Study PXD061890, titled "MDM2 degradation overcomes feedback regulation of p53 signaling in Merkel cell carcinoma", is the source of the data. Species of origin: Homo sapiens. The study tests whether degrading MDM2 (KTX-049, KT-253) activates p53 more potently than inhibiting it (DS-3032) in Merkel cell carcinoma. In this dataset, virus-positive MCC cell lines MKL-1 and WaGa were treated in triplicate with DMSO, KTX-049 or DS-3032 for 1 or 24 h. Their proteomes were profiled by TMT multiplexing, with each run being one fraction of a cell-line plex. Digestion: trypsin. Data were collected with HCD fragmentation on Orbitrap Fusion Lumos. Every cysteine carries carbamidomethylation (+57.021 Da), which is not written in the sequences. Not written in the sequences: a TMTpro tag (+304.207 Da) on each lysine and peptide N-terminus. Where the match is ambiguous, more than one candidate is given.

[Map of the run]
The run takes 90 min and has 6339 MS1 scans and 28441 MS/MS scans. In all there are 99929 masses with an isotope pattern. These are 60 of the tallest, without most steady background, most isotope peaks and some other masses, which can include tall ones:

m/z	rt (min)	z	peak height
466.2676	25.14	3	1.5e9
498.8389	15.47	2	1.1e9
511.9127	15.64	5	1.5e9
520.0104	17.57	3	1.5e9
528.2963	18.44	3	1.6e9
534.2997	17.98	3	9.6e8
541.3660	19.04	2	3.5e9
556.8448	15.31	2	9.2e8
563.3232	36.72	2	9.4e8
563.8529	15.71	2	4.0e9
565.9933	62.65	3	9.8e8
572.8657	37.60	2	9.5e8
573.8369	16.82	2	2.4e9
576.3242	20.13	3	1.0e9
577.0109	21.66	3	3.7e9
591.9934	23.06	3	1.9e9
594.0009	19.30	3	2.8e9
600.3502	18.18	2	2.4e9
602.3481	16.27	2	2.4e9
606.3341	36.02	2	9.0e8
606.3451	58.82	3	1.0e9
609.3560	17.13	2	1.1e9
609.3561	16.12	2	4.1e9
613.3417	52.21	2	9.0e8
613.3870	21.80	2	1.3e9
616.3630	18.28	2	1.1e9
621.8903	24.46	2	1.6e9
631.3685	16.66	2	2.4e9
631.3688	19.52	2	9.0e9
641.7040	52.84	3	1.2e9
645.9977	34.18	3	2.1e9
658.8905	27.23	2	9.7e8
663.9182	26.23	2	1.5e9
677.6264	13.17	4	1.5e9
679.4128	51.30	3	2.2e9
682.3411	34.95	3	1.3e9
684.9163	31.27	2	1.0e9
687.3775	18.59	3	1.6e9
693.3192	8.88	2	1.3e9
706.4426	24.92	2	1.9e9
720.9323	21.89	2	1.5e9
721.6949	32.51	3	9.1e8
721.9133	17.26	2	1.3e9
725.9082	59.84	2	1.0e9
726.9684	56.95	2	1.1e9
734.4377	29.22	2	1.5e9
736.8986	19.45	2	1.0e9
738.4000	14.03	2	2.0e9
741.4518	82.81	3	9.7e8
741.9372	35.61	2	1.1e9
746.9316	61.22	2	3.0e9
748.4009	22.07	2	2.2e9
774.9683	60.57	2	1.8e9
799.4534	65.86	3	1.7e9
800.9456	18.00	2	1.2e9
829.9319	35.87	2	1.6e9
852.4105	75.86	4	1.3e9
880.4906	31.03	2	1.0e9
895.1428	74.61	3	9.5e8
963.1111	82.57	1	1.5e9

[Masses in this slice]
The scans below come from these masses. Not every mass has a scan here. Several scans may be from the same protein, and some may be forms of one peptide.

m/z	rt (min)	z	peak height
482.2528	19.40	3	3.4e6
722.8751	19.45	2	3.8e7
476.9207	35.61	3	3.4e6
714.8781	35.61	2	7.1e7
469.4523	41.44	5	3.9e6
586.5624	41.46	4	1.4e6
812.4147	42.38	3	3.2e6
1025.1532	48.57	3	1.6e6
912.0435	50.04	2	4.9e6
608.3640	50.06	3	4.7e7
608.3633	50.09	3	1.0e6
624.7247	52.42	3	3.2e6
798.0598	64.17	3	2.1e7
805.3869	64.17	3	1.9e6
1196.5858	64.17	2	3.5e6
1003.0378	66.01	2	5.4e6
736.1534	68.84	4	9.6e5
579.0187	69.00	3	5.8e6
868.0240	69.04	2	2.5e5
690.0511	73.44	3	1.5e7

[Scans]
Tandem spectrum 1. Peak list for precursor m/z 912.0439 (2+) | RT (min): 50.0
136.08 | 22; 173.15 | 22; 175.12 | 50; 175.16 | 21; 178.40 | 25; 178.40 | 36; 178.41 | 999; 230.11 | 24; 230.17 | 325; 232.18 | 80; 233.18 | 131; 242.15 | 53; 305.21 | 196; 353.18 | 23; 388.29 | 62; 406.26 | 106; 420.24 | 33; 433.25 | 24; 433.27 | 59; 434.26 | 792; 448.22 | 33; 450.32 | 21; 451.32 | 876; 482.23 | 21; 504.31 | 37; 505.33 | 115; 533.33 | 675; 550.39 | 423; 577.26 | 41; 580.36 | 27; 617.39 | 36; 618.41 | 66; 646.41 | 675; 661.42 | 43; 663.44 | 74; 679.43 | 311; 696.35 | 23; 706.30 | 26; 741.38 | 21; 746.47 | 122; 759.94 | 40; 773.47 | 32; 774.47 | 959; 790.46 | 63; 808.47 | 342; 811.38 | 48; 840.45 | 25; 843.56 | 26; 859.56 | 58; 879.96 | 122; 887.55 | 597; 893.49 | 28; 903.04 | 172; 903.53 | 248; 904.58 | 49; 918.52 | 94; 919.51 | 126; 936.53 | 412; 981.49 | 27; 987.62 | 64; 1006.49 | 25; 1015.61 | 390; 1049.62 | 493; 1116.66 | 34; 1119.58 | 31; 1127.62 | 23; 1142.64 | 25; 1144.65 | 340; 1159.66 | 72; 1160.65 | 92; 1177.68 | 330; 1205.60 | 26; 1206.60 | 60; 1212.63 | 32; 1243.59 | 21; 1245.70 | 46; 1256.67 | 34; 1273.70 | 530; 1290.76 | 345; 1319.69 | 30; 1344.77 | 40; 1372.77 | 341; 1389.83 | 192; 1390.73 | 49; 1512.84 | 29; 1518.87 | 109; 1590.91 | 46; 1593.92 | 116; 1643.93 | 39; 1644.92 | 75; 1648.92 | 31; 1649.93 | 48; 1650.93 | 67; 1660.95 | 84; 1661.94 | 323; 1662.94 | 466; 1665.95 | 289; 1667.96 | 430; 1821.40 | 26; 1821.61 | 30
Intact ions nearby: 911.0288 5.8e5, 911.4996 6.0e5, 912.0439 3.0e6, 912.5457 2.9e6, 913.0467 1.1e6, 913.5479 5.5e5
Assignments: {"y1": 451.32, "y2": 550.39, "y3": 679.43, "y4": 808.47, "y5": 936.53, "y6": 1049.62, "y7": 1177.68, "y8": 1290.76, "y9": 1389.83, "b1": 434.26, "b2": 533.33, "b3": 646.41, "b4": 774.47, "b5": 887.55, "b6": 1015.61, "b7": 1144.65, "b8": 1273.70, "b9": 1372.77, "y3-H2O": 661.42, "y4-H2O": 790.46, "y5-H2O": 918.52, "y5-NH3": 919.51, "y7-H2O": 1159.66, "y7-NH3": 1160.65, "b7-NH3": 1127.62, "b8-NH3": 1256.67, "a1": 406.26, "a2": 505.33, "a3": 618.41, "a4": 746.47, "a5": 859.56, "a6": 987.62, "a7": 1116.66, "a8": 1245.70, "a9": 1344.77, "precursor-H2O 2+": 903.04, "precursor-NH3 2+": 903.53, "internal LQ": 242.15, "tag ion": 305.21}
First choice: EVLQLQEEVK
Assignment confidence: 0.99
Protein: Small ribosomal subunit protein mS26 (MRPS26, Q9BYN8)
Probable second peptide in the scan: QAISLSLVEEGSER [z=2] - y1 175.12, y4 448.22, b2 504.31, y5 577.26, b3 617.39, y6 706.30, y11 1205.60

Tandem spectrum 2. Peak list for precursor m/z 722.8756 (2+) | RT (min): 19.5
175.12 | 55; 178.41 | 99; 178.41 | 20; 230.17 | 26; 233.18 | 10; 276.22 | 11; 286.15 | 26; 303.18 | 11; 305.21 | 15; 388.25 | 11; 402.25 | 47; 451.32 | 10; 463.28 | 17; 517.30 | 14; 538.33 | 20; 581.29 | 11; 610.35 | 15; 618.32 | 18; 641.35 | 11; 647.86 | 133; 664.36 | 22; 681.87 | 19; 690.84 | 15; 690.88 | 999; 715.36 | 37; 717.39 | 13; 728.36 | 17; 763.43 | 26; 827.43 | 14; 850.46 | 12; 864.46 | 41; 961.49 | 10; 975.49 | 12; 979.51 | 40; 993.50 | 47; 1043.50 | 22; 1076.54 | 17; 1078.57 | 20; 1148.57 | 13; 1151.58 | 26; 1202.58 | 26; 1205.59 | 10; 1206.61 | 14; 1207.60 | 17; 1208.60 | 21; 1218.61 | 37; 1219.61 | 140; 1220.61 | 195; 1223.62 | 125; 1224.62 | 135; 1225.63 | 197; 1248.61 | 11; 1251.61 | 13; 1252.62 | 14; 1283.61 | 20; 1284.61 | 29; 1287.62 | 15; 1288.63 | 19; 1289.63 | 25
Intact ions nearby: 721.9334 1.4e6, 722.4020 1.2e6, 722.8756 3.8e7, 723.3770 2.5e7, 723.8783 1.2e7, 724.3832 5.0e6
Assignments: {"y1": 175.12, "y2": 303.18, "y3": 402.25, "y5": 618.32, "y6": 717.39, "y7": 864.46, "y8": 993.50, "b2": 581.29, "b3": 728.36, "b4": 827.43, "b6": 1043.50, "y2-NH3": 286.15, "y8-H2O": 975.49, "b2-CH4SO": 517.30, "b3-CH4SO": 664.36, "b4-CH4SO": 763.43, "b5-CH4SO": 850.46, "b6-CH4SO": 979.51, "b7-CH4SO": 1078.57, "b8-H2O": 1252.62, "precursor-CH4SO 2+": 690.88, "tag ion": 305.21}
First choice: M[+15.9949]EFVSEVQR
Assignment confidence: 0.90
Protein: Small ribosomal subunit protein mS26 (MRPS26, Q9BYN8)

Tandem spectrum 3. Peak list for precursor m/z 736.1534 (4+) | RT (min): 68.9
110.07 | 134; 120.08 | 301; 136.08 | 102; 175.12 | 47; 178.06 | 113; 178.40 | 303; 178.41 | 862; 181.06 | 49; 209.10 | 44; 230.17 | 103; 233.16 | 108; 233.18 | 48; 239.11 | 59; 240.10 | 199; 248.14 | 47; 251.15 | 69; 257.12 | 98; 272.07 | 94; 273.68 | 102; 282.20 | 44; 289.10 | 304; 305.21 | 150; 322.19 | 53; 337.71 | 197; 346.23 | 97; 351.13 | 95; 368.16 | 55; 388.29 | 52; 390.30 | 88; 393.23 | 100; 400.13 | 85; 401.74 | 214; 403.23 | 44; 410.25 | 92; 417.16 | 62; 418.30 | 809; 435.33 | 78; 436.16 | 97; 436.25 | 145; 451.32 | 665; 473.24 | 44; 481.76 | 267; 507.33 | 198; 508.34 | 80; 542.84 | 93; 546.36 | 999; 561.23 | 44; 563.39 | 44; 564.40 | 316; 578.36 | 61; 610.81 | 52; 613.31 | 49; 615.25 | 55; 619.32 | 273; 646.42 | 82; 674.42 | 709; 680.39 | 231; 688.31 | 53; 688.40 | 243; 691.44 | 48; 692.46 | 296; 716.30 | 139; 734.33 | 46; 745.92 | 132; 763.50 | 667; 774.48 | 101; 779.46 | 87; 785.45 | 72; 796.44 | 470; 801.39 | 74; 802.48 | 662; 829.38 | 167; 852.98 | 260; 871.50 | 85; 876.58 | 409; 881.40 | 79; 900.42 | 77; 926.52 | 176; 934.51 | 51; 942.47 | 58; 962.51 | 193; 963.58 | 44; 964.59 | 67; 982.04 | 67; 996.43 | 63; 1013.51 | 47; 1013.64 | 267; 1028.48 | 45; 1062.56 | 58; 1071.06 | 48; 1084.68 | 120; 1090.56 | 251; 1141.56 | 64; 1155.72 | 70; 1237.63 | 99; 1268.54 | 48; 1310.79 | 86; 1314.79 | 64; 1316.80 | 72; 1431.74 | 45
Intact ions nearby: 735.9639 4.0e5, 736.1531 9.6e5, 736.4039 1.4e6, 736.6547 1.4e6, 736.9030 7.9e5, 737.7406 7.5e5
Assignments: {"y1": 451.32, "y2": 564.40, "y3": 692.46, "y4": 763.50, "y5": 876.58, "y6": 1013.64, "y6 2+": 507.33, "y7": 1084.68, "y7 2+": 542.84, "y8": 1155.72, "y8 2+": 578.36, "y10 2+": 688.40, "y11 2+": 745.92, "y12 2+": 796.44, "y13 2+": 852.98, "y14 2+": 926.52, "b1": 418.30, "b2": 546.36, "b3": 674.42, "b4": 802.48, "b5": 962.51, "b6": 1090.56, "b7": 1237.63, "y15-NH3 2+": 982.04, "b4-NH3": 785.45, "a1": 390.30, "a3": 646.42, "a4": 774.48, "a5": 934.51, "internal AH": 209.10, "internal HL": 251.15, "internal QQ": 257.12, "internal QC": 289.10, "internal AHL": 322.19, "internal AAHL": 393.23, "internal QQC": 417.16, "internal CQF": 436.16, "H immonium": 110.07, "F immonium": 120.08, "Y immonium": 136.08, "tag ion": 305.21}
First choice: LQQQCQFITDGYAAHLAQLK
Assignment confidence: 0.99
Protein: Membrane-associated phosphatidylinositol transfer protein 2 (PITPNM2, Q9BZ72)

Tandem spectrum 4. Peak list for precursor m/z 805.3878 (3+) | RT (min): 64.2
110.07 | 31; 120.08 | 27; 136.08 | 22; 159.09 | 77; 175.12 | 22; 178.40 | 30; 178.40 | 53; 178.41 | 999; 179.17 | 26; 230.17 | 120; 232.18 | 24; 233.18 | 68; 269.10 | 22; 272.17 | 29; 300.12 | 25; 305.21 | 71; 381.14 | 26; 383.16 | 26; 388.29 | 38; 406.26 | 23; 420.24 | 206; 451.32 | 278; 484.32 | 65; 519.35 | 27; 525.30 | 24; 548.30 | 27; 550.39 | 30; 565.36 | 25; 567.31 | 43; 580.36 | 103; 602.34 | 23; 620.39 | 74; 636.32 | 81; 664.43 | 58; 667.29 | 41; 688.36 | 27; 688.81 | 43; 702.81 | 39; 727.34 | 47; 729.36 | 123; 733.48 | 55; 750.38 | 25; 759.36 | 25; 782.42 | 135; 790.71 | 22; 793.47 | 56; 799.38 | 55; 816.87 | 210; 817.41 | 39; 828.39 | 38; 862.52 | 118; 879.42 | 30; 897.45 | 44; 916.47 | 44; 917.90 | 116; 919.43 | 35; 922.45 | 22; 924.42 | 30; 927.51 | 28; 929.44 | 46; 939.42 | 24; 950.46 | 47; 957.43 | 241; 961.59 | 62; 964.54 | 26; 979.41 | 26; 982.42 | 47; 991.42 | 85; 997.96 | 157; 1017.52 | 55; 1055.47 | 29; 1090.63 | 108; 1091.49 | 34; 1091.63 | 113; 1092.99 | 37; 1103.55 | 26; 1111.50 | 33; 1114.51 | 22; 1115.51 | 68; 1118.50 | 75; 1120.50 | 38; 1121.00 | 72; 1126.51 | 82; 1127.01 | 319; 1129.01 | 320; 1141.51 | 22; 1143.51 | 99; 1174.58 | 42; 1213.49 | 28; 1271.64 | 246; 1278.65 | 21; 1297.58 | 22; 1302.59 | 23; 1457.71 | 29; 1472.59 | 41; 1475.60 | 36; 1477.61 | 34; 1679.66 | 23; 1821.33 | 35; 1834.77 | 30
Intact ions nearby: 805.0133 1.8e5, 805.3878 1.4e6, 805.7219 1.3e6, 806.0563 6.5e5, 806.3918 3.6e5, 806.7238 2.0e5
Assignments: {"y1": 451.32, "y2": 580.36, "y4": 782.42, "y5": 919.43, "y7": 1103.55, "y8": 1174.58, "y9": 1271.64, "y9 2+": 636.32, "y10": 1457.71, "y10 2+": 729.36, "y13 2+": 924.42, "y14 2+": 997.96, "b1": 420.24, "b2": 567.31, "b3": 727.34, "b4": 828.39, "b5": 957.43, "b6": 1143.51, "b13": 1834.77, "b5-H2O": 939.42, "a5": 929.44, "a6": 1115.51, "precursor-H2O 3+": 799.38, "F immonium": 120.08, "W immonium": 159.09, "tag ion": 305.21}
First choice: DFCTEWPAALDSDEK with a sodium ion in place of a proton (+21.982 Da); the site is not settled
Assignment confidence: 0.90
Protein: Small ribosomal subunit protein mS35 (MRPS35, P82673)

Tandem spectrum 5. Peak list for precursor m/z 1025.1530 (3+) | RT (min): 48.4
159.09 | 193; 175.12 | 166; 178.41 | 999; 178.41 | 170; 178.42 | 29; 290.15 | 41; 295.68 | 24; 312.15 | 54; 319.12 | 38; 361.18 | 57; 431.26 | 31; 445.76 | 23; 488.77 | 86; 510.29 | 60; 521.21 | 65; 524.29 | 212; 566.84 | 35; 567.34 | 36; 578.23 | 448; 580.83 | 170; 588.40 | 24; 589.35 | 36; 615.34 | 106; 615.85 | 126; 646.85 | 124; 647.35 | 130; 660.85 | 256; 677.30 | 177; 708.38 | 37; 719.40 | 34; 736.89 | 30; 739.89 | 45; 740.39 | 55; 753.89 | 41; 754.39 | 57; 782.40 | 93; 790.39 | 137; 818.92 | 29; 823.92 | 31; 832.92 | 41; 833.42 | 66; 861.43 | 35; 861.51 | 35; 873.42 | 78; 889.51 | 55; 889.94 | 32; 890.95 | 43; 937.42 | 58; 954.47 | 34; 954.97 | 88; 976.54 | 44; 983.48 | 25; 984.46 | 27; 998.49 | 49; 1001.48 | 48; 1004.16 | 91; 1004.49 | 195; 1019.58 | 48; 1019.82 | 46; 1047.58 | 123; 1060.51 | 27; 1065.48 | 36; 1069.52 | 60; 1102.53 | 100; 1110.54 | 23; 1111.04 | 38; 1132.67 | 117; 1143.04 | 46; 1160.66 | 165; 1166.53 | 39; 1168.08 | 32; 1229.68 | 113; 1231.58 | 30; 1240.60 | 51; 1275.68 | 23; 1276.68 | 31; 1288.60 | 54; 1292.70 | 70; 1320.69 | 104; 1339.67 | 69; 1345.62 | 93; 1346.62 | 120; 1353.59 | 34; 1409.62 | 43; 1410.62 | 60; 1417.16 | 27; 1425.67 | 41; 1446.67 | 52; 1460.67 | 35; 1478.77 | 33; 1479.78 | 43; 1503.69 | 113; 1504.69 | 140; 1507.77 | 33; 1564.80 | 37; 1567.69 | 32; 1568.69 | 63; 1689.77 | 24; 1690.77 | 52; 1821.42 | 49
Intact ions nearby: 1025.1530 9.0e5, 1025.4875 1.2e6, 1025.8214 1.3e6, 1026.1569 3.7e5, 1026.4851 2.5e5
Assignments: {"y1": 175.12, "y2": 290.15, "y3": 361.18, "y4": 521.21, "y5": 578.23, "y6": 677.30, "y7": 790.39, "y8": 937.42, "y9": 1065.48, "y10": 1166.53, "y13": 1409.62, "y15": 1567.69, "b2 2+": 295.68, "b3": 719.40, "b5": 889.51, "b6": 976.54, "b6 2+": 488.77, "b7": 1047.58, "b7 2+": 524.29, "b8": 1160.66, "b8 2+": 580.83, "b9": 1320.69, "b9 2+": 660.85, "b10 2+": 753.89, "b11 2+": 782.40, "b12 2+": 832.92, "b13 2+": 861.43, "b14 2+": 889.94, "b15 2+": 954.47, "y8-CH4SO": 873.42, "y9-CH4SO": 1001.48, "y10-CH4SO": 1102.53, "y11-CH4SO": 1231.58, "y12-CH4SO": 1288.60, "y13-CH4SO": 1345.62, "y14-CH4SO": 1446.67, "y15-CH4SO": 1503.69, "y16-CH4SO": 1689.77, "b12-H2O 2+": 823.92, "b17-NH3 2+": 1060.51, "a5": 861.51, "a7": 1019.58, "a8": 1132.67, "a9": 1292.70, "W immonium": 159.09, "b10 2+ iso1": 754.39, "b12 2+ iso1": 833.42, "y13-CH4SO iso1": 1346.62, "y13 iso1": 1410.62, "y15-CH4SO iso1": 1504.69}
First choice: REEAVSALCWGTGGETQM[+15.9949]LVGCADR
Assignment confidence: 0.99
Protein: WD repeat-containing protein 74 (WDR74, Q6RFH5)

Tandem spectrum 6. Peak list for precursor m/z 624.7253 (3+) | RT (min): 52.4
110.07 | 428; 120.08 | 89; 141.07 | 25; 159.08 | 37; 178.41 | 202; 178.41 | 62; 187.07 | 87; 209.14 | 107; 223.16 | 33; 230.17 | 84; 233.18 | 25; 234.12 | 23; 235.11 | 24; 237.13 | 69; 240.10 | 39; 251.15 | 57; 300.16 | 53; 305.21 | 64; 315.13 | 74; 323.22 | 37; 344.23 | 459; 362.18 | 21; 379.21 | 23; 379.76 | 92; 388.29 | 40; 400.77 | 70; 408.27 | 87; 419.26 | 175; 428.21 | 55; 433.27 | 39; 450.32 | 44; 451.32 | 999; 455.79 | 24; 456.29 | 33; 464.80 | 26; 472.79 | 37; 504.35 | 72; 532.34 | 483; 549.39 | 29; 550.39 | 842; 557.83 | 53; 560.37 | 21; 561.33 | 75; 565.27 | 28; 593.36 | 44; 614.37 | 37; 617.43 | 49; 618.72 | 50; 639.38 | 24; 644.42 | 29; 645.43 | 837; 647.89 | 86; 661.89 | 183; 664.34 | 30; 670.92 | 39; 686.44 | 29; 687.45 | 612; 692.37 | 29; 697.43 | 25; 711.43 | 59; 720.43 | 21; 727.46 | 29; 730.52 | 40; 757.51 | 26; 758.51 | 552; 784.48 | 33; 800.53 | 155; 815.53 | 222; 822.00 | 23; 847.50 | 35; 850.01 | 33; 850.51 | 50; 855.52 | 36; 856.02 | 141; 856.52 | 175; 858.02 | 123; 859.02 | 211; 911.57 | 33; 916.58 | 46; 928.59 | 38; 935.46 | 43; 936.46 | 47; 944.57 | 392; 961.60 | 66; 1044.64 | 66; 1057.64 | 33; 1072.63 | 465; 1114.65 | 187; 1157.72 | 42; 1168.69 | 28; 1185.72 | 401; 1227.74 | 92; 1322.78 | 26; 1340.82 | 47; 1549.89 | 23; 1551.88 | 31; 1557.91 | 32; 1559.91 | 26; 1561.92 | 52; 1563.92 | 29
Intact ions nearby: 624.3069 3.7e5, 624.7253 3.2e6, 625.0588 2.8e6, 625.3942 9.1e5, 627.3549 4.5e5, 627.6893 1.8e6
Assignments: {"y1": 451.32, "y2": 550.39, "y3": 687.45, "y3 2+": 344.23, "y4": 800.53, "y4 2+": 400.77, "y5": 928.59, "y5 2+": 464.80, "y6": 1057.64, "y7": 1114.65, "y7 2+": 557.83, "y8": 1227.74, "y8 2+": 614.37, "y9": 1340.82, "y9 2+": 670.92, "y10 2+": 727.46, "b1": 419.26, "b2": 532.34, "b3": 645.43, "b4": 758.51, "b5": 815.53, "b6": 944.57, "b7": 1072.63, "b8": 1185.72, "b9": 1322.78, "b9 2+": 661.89, "b10 2+": 711.43, "y5-NH3": 911.57, "y5-NH3 2+": 456.29, "b8-NH3": 1168.69, "a2": 504.35, "a3": 617.43, "a4": 730.52, "a6": 916.58, "a7": 1044.64, "a8": 1157.72, "precursor-H2O 3+": 618.72, "internal GE-CO": 159.08, "internal GE": 187.07, "internal HV-CO": 209.14, "internal LH-CO": 223.16, "internal HV": 237.13, "internal LH": 251.15, "internal IGE": 300.16, "internal GEQ": 315.13, "internal QLH": 379.21, "internal IGEQ": 428.21, "H immonium": 110.07, "tag ion": 305.21}
First choice: NILIGEQLHVK
Assignment confidence: 0.99
Protein: Inactive tyrosine-protein kinase transmembrane receptor ROR1 (ROR1, Q01973)

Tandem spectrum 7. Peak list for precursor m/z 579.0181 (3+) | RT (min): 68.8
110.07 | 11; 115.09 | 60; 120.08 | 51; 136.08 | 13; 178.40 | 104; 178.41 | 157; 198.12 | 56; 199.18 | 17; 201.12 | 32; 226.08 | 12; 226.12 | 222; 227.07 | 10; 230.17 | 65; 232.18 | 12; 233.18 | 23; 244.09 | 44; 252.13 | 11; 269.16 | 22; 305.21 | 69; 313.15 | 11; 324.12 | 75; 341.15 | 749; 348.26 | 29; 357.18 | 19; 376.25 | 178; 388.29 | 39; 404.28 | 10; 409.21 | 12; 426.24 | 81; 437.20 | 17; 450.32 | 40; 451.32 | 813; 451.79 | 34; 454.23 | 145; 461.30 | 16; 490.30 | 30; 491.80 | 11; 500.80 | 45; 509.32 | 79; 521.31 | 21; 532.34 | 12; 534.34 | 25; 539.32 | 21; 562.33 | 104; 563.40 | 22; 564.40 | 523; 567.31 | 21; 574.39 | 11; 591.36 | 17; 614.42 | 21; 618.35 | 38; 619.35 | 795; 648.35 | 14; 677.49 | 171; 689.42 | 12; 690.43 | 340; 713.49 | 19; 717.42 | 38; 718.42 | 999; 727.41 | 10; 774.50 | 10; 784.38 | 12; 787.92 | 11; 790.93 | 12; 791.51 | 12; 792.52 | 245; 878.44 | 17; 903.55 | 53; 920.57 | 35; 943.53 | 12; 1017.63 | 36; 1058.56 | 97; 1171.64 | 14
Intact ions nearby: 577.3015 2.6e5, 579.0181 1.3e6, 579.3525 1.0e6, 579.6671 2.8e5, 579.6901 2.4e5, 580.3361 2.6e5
Assignments: {"y1": 451.32, "y2": 564.40, "y3": 677.49, "y4": 792.52, "y5": 920.57, "y6": 1017.63, "y6 2+": 509.32, "b1": 376.25, "b2": 562.33, "b3": 619.35, "b4": 718.42, "b6": 943.53, "b7": 1058.56, "b8": 1171.64, "y4-H2O": 774.50, "y5-NH3": 903.55, "y5-H2O 2+": 451.79, "y6-NH3 2+": 500.80, "a1": 348.26, "a2": 534.34, "a3": 591.36, "a4": 690.43, "internal PQ-CO": 198.12, "internal PQ": 226.12, "internal QD": 244.09, "internal PQD": 341.15, "internal QDL": 357.18, "internal PQDL": 454.23, "internal PQDLI": 567.31, "tag ion": 305.21}
First choice: AWGVPQDLIK
Assignment confidence: 0.99
Protein: Deubiquitinating protein VCPIP1 (VCPIP1, Q96JH7)

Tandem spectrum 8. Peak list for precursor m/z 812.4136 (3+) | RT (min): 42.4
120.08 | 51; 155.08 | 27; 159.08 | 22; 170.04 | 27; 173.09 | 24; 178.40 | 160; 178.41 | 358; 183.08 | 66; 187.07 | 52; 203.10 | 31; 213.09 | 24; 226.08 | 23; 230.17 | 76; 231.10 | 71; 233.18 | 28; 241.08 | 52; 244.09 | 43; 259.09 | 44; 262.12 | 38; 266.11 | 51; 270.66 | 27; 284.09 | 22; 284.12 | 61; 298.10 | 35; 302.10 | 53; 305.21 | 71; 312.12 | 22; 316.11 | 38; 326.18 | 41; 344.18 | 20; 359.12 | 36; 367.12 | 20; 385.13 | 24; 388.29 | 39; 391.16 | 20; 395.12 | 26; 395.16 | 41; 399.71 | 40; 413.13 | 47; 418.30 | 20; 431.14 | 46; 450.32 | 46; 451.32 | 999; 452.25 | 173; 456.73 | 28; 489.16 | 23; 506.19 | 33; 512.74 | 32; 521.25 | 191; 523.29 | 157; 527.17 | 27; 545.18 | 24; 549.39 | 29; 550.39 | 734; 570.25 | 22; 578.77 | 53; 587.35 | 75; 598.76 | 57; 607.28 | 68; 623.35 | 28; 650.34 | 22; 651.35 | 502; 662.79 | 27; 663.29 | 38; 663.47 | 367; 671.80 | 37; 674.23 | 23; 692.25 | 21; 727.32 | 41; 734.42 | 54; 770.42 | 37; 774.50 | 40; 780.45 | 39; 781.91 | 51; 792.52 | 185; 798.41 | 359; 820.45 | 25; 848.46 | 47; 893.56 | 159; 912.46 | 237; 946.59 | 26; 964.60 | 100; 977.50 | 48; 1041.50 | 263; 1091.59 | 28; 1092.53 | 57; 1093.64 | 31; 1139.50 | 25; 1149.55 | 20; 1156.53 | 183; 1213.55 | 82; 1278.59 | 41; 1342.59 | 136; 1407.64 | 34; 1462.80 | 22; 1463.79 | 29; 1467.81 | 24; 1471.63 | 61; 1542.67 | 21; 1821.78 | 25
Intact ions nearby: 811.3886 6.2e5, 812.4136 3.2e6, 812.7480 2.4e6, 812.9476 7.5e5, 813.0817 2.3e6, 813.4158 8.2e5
Assignments: {"y1": 451.32, "y2": 550.39, "y3": 663.47, "y4": 792.52, "y5": 893.56, "y6": 964.60, "y7": 1093.64, "b1": 452.25, "b2": 523.29, "b3": 651.35, "b4": 798.41, "b5": 912.46, "b6": 1041.50, "b7": 1156.53, "b8": 1213.55, "b9": 1342.59, "b10": 1471.63, "b11": 1542.67, "y4-H2O": 774.50, "y6-H2O": 946.59, "b3-CH4SO": 587.35, "b4-CH4SO": 734.42, "b5-CH4SO": 848.46, "b6-CH4SO": 977.50, "b7-CH4SO": 1092.53, "b7-NH3": 1139.50, "b8-CH4SO": 1149.55, "b9-CH4SO": 1278.59, "b10-CH4SO": 1407.64, "a3": 623.35, "a4": 770.42, "internal AT-H2O": 155.08, "internal GE-CO": 159.08, "internal AT": 173.09, "internal GE": 187.07, "internal TE-CO": 203.10, "internal TE-H2O": 213.09, "internal NE-H2O": 226.08, "internal TE": 231.10, "internal EE-H2O": 241.08, "internal NE": 244.09, "internal EE": 259.09, "internal FN": 262.12, "internal EDG-H2O": 284.09, "internal GEE-H2O": 298.10, "internal EDG": 302.10, "internal GEE": 316.11, "internal TEL": 344.18, "internal NED": 359.12, "internal FNE": 391.16, "internal EDGE": 431.14, "internal FNED": 506.19, "F immonium": 120.08, "tag ion": 305.21}
First choice: M[+15.9949]AQFNEDGEEATELVK
Assignment confidence: 0.99
Protein: Membrane-associated phosphatidylinositol transfer protein 2 (PITPNM2, Q9BZ72)

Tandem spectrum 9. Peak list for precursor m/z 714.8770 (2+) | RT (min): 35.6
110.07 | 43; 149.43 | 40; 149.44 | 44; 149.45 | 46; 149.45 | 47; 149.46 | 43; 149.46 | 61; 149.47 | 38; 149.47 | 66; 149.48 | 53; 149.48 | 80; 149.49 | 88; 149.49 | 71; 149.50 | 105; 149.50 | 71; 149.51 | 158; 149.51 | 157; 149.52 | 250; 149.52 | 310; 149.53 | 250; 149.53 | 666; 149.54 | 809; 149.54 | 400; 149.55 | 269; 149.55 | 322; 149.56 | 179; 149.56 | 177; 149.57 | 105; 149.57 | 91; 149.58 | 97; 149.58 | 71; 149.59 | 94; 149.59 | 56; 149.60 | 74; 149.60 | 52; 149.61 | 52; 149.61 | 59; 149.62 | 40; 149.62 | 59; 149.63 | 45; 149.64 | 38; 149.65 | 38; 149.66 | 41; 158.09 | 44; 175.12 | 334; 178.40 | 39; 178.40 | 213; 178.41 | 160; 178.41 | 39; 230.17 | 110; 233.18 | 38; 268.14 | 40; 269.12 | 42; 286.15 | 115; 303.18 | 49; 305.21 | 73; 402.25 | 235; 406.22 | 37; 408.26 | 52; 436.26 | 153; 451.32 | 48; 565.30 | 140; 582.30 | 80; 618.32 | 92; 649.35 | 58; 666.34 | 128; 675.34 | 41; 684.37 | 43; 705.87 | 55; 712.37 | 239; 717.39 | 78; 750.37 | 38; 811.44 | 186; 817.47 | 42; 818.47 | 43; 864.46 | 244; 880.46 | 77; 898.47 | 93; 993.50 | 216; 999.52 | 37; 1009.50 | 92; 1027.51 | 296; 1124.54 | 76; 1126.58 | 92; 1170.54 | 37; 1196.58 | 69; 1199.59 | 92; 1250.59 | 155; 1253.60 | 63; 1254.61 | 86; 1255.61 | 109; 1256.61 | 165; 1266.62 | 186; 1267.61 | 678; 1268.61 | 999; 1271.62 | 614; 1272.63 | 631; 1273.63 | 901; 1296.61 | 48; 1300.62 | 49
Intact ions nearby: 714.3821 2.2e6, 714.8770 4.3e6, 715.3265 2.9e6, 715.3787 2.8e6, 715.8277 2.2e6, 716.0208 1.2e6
Against scan 2, the neutral mass is about 16.00 Da lighter. Shared peaks include scan 2's y1, y2, y3, y5, y6, y7 and y8. Moved by the same mass: scan 2's b2 to 565.30, b3 to 712.37, b4 to 811.44, b6 to 1027.51.
Assignments: {"y1": 175.12, "y2": 303.18, "y3": 402.25, "y5": 618.32, "y6": 717.39, "y7": 864.46, "y8": 993.50, "b1": 436.26, "b2": 565.30, "b3": 712.37, "b4": 811.44, "b5": 898.47, "b6": 1027.51, "b7": 1126.58, "y1-NH3": 158.09, "y2-NH3": 286.15, "b5-H2O": 880.46, "b6-H2O": 1009.50, "a1": 408.26, "a3": 684.37, "a6": 999.52, "precursor-H2O 2+": 705.87, "tag ion": 305.21}
First choice: MEFVSEVQR
Assignment confidence: 0.99
Protein: Small ribosomal subunit protein mS26 (MRPS26, Q9BYN8)

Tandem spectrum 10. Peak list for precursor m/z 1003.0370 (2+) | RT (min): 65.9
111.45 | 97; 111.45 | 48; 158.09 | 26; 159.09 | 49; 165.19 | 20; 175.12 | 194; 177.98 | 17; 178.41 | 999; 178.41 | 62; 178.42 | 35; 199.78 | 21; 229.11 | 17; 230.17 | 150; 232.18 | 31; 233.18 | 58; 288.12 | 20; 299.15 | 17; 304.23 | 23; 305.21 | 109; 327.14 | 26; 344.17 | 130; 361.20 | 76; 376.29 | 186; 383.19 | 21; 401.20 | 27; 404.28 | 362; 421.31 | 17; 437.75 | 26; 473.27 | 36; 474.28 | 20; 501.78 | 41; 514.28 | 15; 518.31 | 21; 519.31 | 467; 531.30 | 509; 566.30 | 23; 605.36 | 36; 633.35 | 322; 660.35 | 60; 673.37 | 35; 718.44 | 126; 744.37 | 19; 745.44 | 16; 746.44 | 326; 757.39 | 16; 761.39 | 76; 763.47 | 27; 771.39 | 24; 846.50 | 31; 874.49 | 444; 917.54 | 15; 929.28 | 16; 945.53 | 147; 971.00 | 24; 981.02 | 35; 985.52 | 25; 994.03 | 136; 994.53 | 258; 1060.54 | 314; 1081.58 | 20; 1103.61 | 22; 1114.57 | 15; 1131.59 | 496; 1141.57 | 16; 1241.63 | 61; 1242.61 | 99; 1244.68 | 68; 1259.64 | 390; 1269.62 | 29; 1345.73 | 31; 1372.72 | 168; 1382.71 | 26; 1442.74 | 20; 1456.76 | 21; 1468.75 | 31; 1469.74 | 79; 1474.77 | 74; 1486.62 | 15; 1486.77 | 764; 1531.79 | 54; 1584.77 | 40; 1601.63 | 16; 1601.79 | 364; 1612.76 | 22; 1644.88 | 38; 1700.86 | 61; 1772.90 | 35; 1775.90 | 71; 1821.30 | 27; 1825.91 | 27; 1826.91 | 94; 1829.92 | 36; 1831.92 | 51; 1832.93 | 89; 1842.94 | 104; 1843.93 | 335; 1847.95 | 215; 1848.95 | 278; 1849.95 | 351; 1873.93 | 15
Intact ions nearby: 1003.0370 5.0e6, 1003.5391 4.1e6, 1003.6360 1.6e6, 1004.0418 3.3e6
Assignments: {"y1": 175.12, "y2": 361.20, "y3": 474.28, "y4": 531.30, "y5": 660.35, "y6": 761.39, "y9": 1060.54, "y11": 1259.64, "y12": 1372.72, "y13": 1486.77, "y14": 1601.79, "b1": 404.28, "b2": 519.31, "b3": 633.35, "b4": 746.44, "b5": 874.49, "b6": 945.53, "b9": 1244.68, "b10": 1345.73, "b11": 1474.77, "b12": 1531.79, "b13": 1644.88, "y1-NH3": 158.09, "y2-NH3": 344.17, "y4-NH3": 514.28, "y6-NH3": 744.37, "y11-H2O": 1241.63, "y11-NH3": 1242.61, "y13-H2O": 1468.75, "y13-NH3": 1469.74, "y14-NH3": 1584.77, "b8-NH3": 1114.57, "b11-H2O": 1456.76, "a1": 376.29, "a3": 605.36, "a4": 718.44, "a5": 846.50, "a6": 917.54, "precursor-H2O 2+": 994.03, "precursor-NH3 2+": 994.53, "internal TEG": 288.12, "internal GELT": 401.20, "W immonium": 159.09, "tag ion": 305.21}
First choice: VDNIQAGELTEGIWR
Assignment confidence: 0.99
Protein: FACT complex subunit SSRP1 (SSRP1, Q08945)

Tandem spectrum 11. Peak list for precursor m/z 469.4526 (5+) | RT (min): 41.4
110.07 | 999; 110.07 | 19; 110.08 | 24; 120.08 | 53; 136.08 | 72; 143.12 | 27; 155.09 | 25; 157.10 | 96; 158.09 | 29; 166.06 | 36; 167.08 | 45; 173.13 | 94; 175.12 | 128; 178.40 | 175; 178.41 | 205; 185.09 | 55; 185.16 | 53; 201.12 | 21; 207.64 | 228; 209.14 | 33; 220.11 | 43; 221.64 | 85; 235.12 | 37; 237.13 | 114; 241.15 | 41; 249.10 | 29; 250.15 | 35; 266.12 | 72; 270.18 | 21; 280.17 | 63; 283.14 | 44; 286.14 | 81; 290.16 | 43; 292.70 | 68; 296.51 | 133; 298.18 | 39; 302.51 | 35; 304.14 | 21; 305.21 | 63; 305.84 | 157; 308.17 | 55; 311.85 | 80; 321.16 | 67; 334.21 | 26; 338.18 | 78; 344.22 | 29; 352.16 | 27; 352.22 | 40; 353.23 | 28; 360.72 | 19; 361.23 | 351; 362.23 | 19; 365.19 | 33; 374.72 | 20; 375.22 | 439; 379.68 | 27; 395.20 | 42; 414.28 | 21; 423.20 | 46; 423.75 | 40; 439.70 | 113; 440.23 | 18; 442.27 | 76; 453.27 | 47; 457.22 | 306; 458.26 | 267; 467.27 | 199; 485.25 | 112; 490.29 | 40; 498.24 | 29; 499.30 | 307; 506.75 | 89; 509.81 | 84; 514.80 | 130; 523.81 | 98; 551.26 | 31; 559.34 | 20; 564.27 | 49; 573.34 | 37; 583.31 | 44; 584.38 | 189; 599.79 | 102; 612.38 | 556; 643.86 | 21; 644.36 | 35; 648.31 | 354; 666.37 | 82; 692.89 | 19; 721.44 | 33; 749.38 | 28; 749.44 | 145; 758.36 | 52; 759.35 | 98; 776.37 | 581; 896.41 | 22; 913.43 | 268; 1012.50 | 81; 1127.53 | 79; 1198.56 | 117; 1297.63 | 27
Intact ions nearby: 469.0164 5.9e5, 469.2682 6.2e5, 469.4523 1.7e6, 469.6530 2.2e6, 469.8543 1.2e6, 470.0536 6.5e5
Assignments: {"y1": 175.12, "y2": 338.18, "y3": 485.25, "y4": 648.31, "y5": 776.37, "y6": 913.43, "y6 2+": 457.22, "y7": 1012.50, "y7 2+": 506.75, "y8": 1127.53, "y8 2+": 564.27, "y9": 1198.56, "y9 2+": 599.79, "y10": 1297.63, "y12 2+": 749.38, "b1": 442.27, "b1 2+": 221.64, "b2": 499.30, "b2 2+": 250.15, "b3": 612.38, "b4": 749.44, "b4 2+": 375.22, "b5 2+": 423.75, "b6 2+": 467.27, "b6 3+": 311.85, "b7 2+": 523.81, "b8 2+": 573.34, "b10 2+": 666.37, "y1-NH3": 158.09, "y2-NH3": 321.16, "y5-NH3": 759.35, "y6-NH3": 896.41, "y7-NH3 2+": 498.24, "b6-H2O 2+": 458.26, "b7-H2O 2+": 514.80, "a1": 414.28, "a3": 584.38, "a4": 721.44, "internal PS-CO": 157.10, "internal PS-H2O": 167.08, "internal SL-CO": 173.13, "internal PS": 185.09, "internal SL": 201.12, "internal VH-CO": 209.14, "internal HP": 235.12, "internal VH": 237.13, "internal HQ": 266.12, "internal PSL-H2O": 280.17, "internal VAD": 286.14, "internal PSL": 298.18, "internal GIH": 308.17, "internal DVH": 352.16, "internal VHQ": 365.19, "internal ADVH": 423.20, "internal PSLVAD": 583.31, "H immonium": 110.07, "F immonium": 120.08, "Y immonium": 136.08, "tag ion": 305.21}
First choice: HGIHPSLVADVHQYFYR
Assignment confidence: 0.99
Protein: Deubiquitinating protein VCPIP1 (VCPIP1, Q96JH7)

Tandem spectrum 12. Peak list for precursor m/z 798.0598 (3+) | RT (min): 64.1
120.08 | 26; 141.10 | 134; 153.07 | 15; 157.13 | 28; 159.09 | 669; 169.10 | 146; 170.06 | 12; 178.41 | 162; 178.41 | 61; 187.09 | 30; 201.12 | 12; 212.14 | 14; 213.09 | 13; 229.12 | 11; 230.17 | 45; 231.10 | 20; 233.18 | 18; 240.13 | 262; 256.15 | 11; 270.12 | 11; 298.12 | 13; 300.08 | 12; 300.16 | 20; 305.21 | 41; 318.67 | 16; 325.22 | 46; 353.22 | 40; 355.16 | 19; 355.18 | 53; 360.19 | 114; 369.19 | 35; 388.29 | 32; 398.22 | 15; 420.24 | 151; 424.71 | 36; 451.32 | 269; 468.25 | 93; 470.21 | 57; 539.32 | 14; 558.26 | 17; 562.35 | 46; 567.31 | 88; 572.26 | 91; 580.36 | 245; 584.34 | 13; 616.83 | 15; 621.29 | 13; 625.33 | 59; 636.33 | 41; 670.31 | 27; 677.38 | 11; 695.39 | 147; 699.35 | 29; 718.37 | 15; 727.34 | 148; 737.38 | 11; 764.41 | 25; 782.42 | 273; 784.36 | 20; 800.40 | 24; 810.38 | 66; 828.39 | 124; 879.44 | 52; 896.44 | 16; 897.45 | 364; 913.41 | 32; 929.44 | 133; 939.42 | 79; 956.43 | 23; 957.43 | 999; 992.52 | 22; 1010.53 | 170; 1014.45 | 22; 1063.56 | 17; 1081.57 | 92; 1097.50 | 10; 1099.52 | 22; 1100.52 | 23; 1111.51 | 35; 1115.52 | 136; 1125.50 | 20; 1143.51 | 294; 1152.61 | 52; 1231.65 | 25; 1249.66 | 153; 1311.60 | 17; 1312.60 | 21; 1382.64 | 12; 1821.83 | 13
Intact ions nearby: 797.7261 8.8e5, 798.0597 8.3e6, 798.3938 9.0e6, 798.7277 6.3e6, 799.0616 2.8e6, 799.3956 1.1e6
Relative to scan 4, this peptide measures about 21.98 Da lighter. Recurring here: that scan's b2, b3, b4, b5, b6, y1, y2 and y4. Shifted by that mass, divided by the ion's charge: scan 4's y5 to 897.45, y7 to 1081.57, y8 to 1152.61, y9 to 1249.66, y9 2+ to 625.33.
Assignments: {"y1": 451.32, "y2": 580.36, "y3": 695.39, "y4": 782.42, "y5": 897.45, "y6": 1010.53, "y7": 1081.57, "y8": 1152.61, "y9": 1249.66, "y9 2+": 625.33, "y10 2+": 718.37, "b1": 420.24, "b2": 567.31, "b3": 727.34, "b4": 828.39, "b5": 957.43, "b6": 1143.51, "b8": 1311.60, "b9": 1382.64, "y2-H2O": 562.35, "y3-H2O": 677.38, "y4-H2O": 764.41, "y5-H2O": 879.44, "y6-H2O": 992.52, "y7-H2O": 1063.56, "y9-H2O": 1231.65, "b4-H2O": 810.38, "b5-H2O": 939.42, "b6-H2O": 1125.50, "a2": 539.32, "a3": 699.35, "a4": 800.40, "a5": 929.44, "a6": 1115.52, "internal PA-CO": 141.10, "internal PA": 169.10, "internal LD-CO": 201.12, "internal TE-H2O": 213.09, "internal LD": 229.12, "internal TE": 231.10, "internal PAA": 240.13, "internal ALD": 300.16, "internal PAAL": 353.22, "internal WPA": 355.18, "internal PAALD": 468.25, "F immonium": 120.08, "W immonium": 159.09, "tag ion": 305.21, "b8 iso1": 1312.60}
First choice: DFCTEWPAALDSDEK
Assignment confidence: 0.99
Protein: Small ribosomal subunit protein mS35 (MRPS35, P82673)

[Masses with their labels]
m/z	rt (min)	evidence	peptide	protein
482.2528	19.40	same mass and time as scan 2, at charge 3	M[+15.9949]EFVSEVQR	MRPS26
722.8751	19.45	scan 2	M[+15.9949]EFVSEVQR	MRPS26
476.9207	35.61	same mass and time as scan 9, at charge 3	MEFVSEVQR	MRPS26
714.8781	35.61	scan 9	MEFVSEVQR	MRPS26
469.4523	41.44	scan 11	HGIHPSLVADVHQYFYR	VCPIP1
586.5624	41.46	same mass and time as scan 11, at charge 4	HGIHPSLVADVHQYFYR	VCPIP1
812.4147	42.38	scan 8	M[+15.9949]AQFNEDGEEATELVK	PITPNM2
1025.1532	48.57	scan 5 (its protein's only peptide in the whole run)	REEAVSALCWGTGGETQM[+15.9949]LVGCADR	WDR74 (rests on one peptide)
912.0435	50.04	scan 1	EVLQLQEEVK	MRPS26
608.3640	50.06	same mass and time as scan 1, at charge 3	EVLQLQEEVK	MRPS26
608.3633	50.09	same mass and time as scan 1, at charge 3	EVLQLQEEVK	MRPS26
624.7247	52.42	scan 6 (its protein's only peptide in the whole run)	NILIGEQLHVK	ROR1 (rests on one peptide)
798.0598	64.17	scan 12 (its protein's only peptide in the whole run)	DFCTEWPAALDSDEK	MRPS35 (rests on one peptide)
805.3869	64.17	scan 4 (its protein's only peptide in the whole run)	DFCTEWPAALDSDEK with a sodium ion in place of a proton (+21.982 Da); the site is not settled	MRPS35 (rests on one peptide)
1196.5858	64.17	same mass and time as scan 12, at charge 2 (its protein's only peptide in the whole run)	DFCTEWPAALDSDEK	MRPS35 (rests on one peptide)
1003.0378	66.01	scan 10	VDNIQAGELTEGIWR	SSRP1
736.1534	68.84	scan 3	LQQQCQFITDGYAAHLAQLK	PITPNM2
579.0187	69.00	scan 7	AWGVPQDLIK	VCPIP1
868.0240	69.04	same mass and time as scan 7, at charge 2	AWGVPQDLIK	VCPIP1
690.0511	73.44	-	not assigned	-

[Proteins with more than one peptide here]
- Scans 1, 2 and 9: 2 peptides of Small ribosomal subunit protein mS26 (MRPS26, Q9BYN8). These scans cover residues 72-80 and 156-165 of its 205 residues.
- Scans 3 and 8: 2 peptides of Membrane-associated phosphatidylinositol transfer protein 2 (PITPNM2, Q9BZ72). These scans cover residues 257-272 and 1237-1256 of its 1349 residues.
- Scans 7 and 11: 2 peptides of Deubiquitinating protein VCPIP1 (VCPIP1, Q96JH7). These scans cover residues 377-386 and 425-441 of its 1222 residues.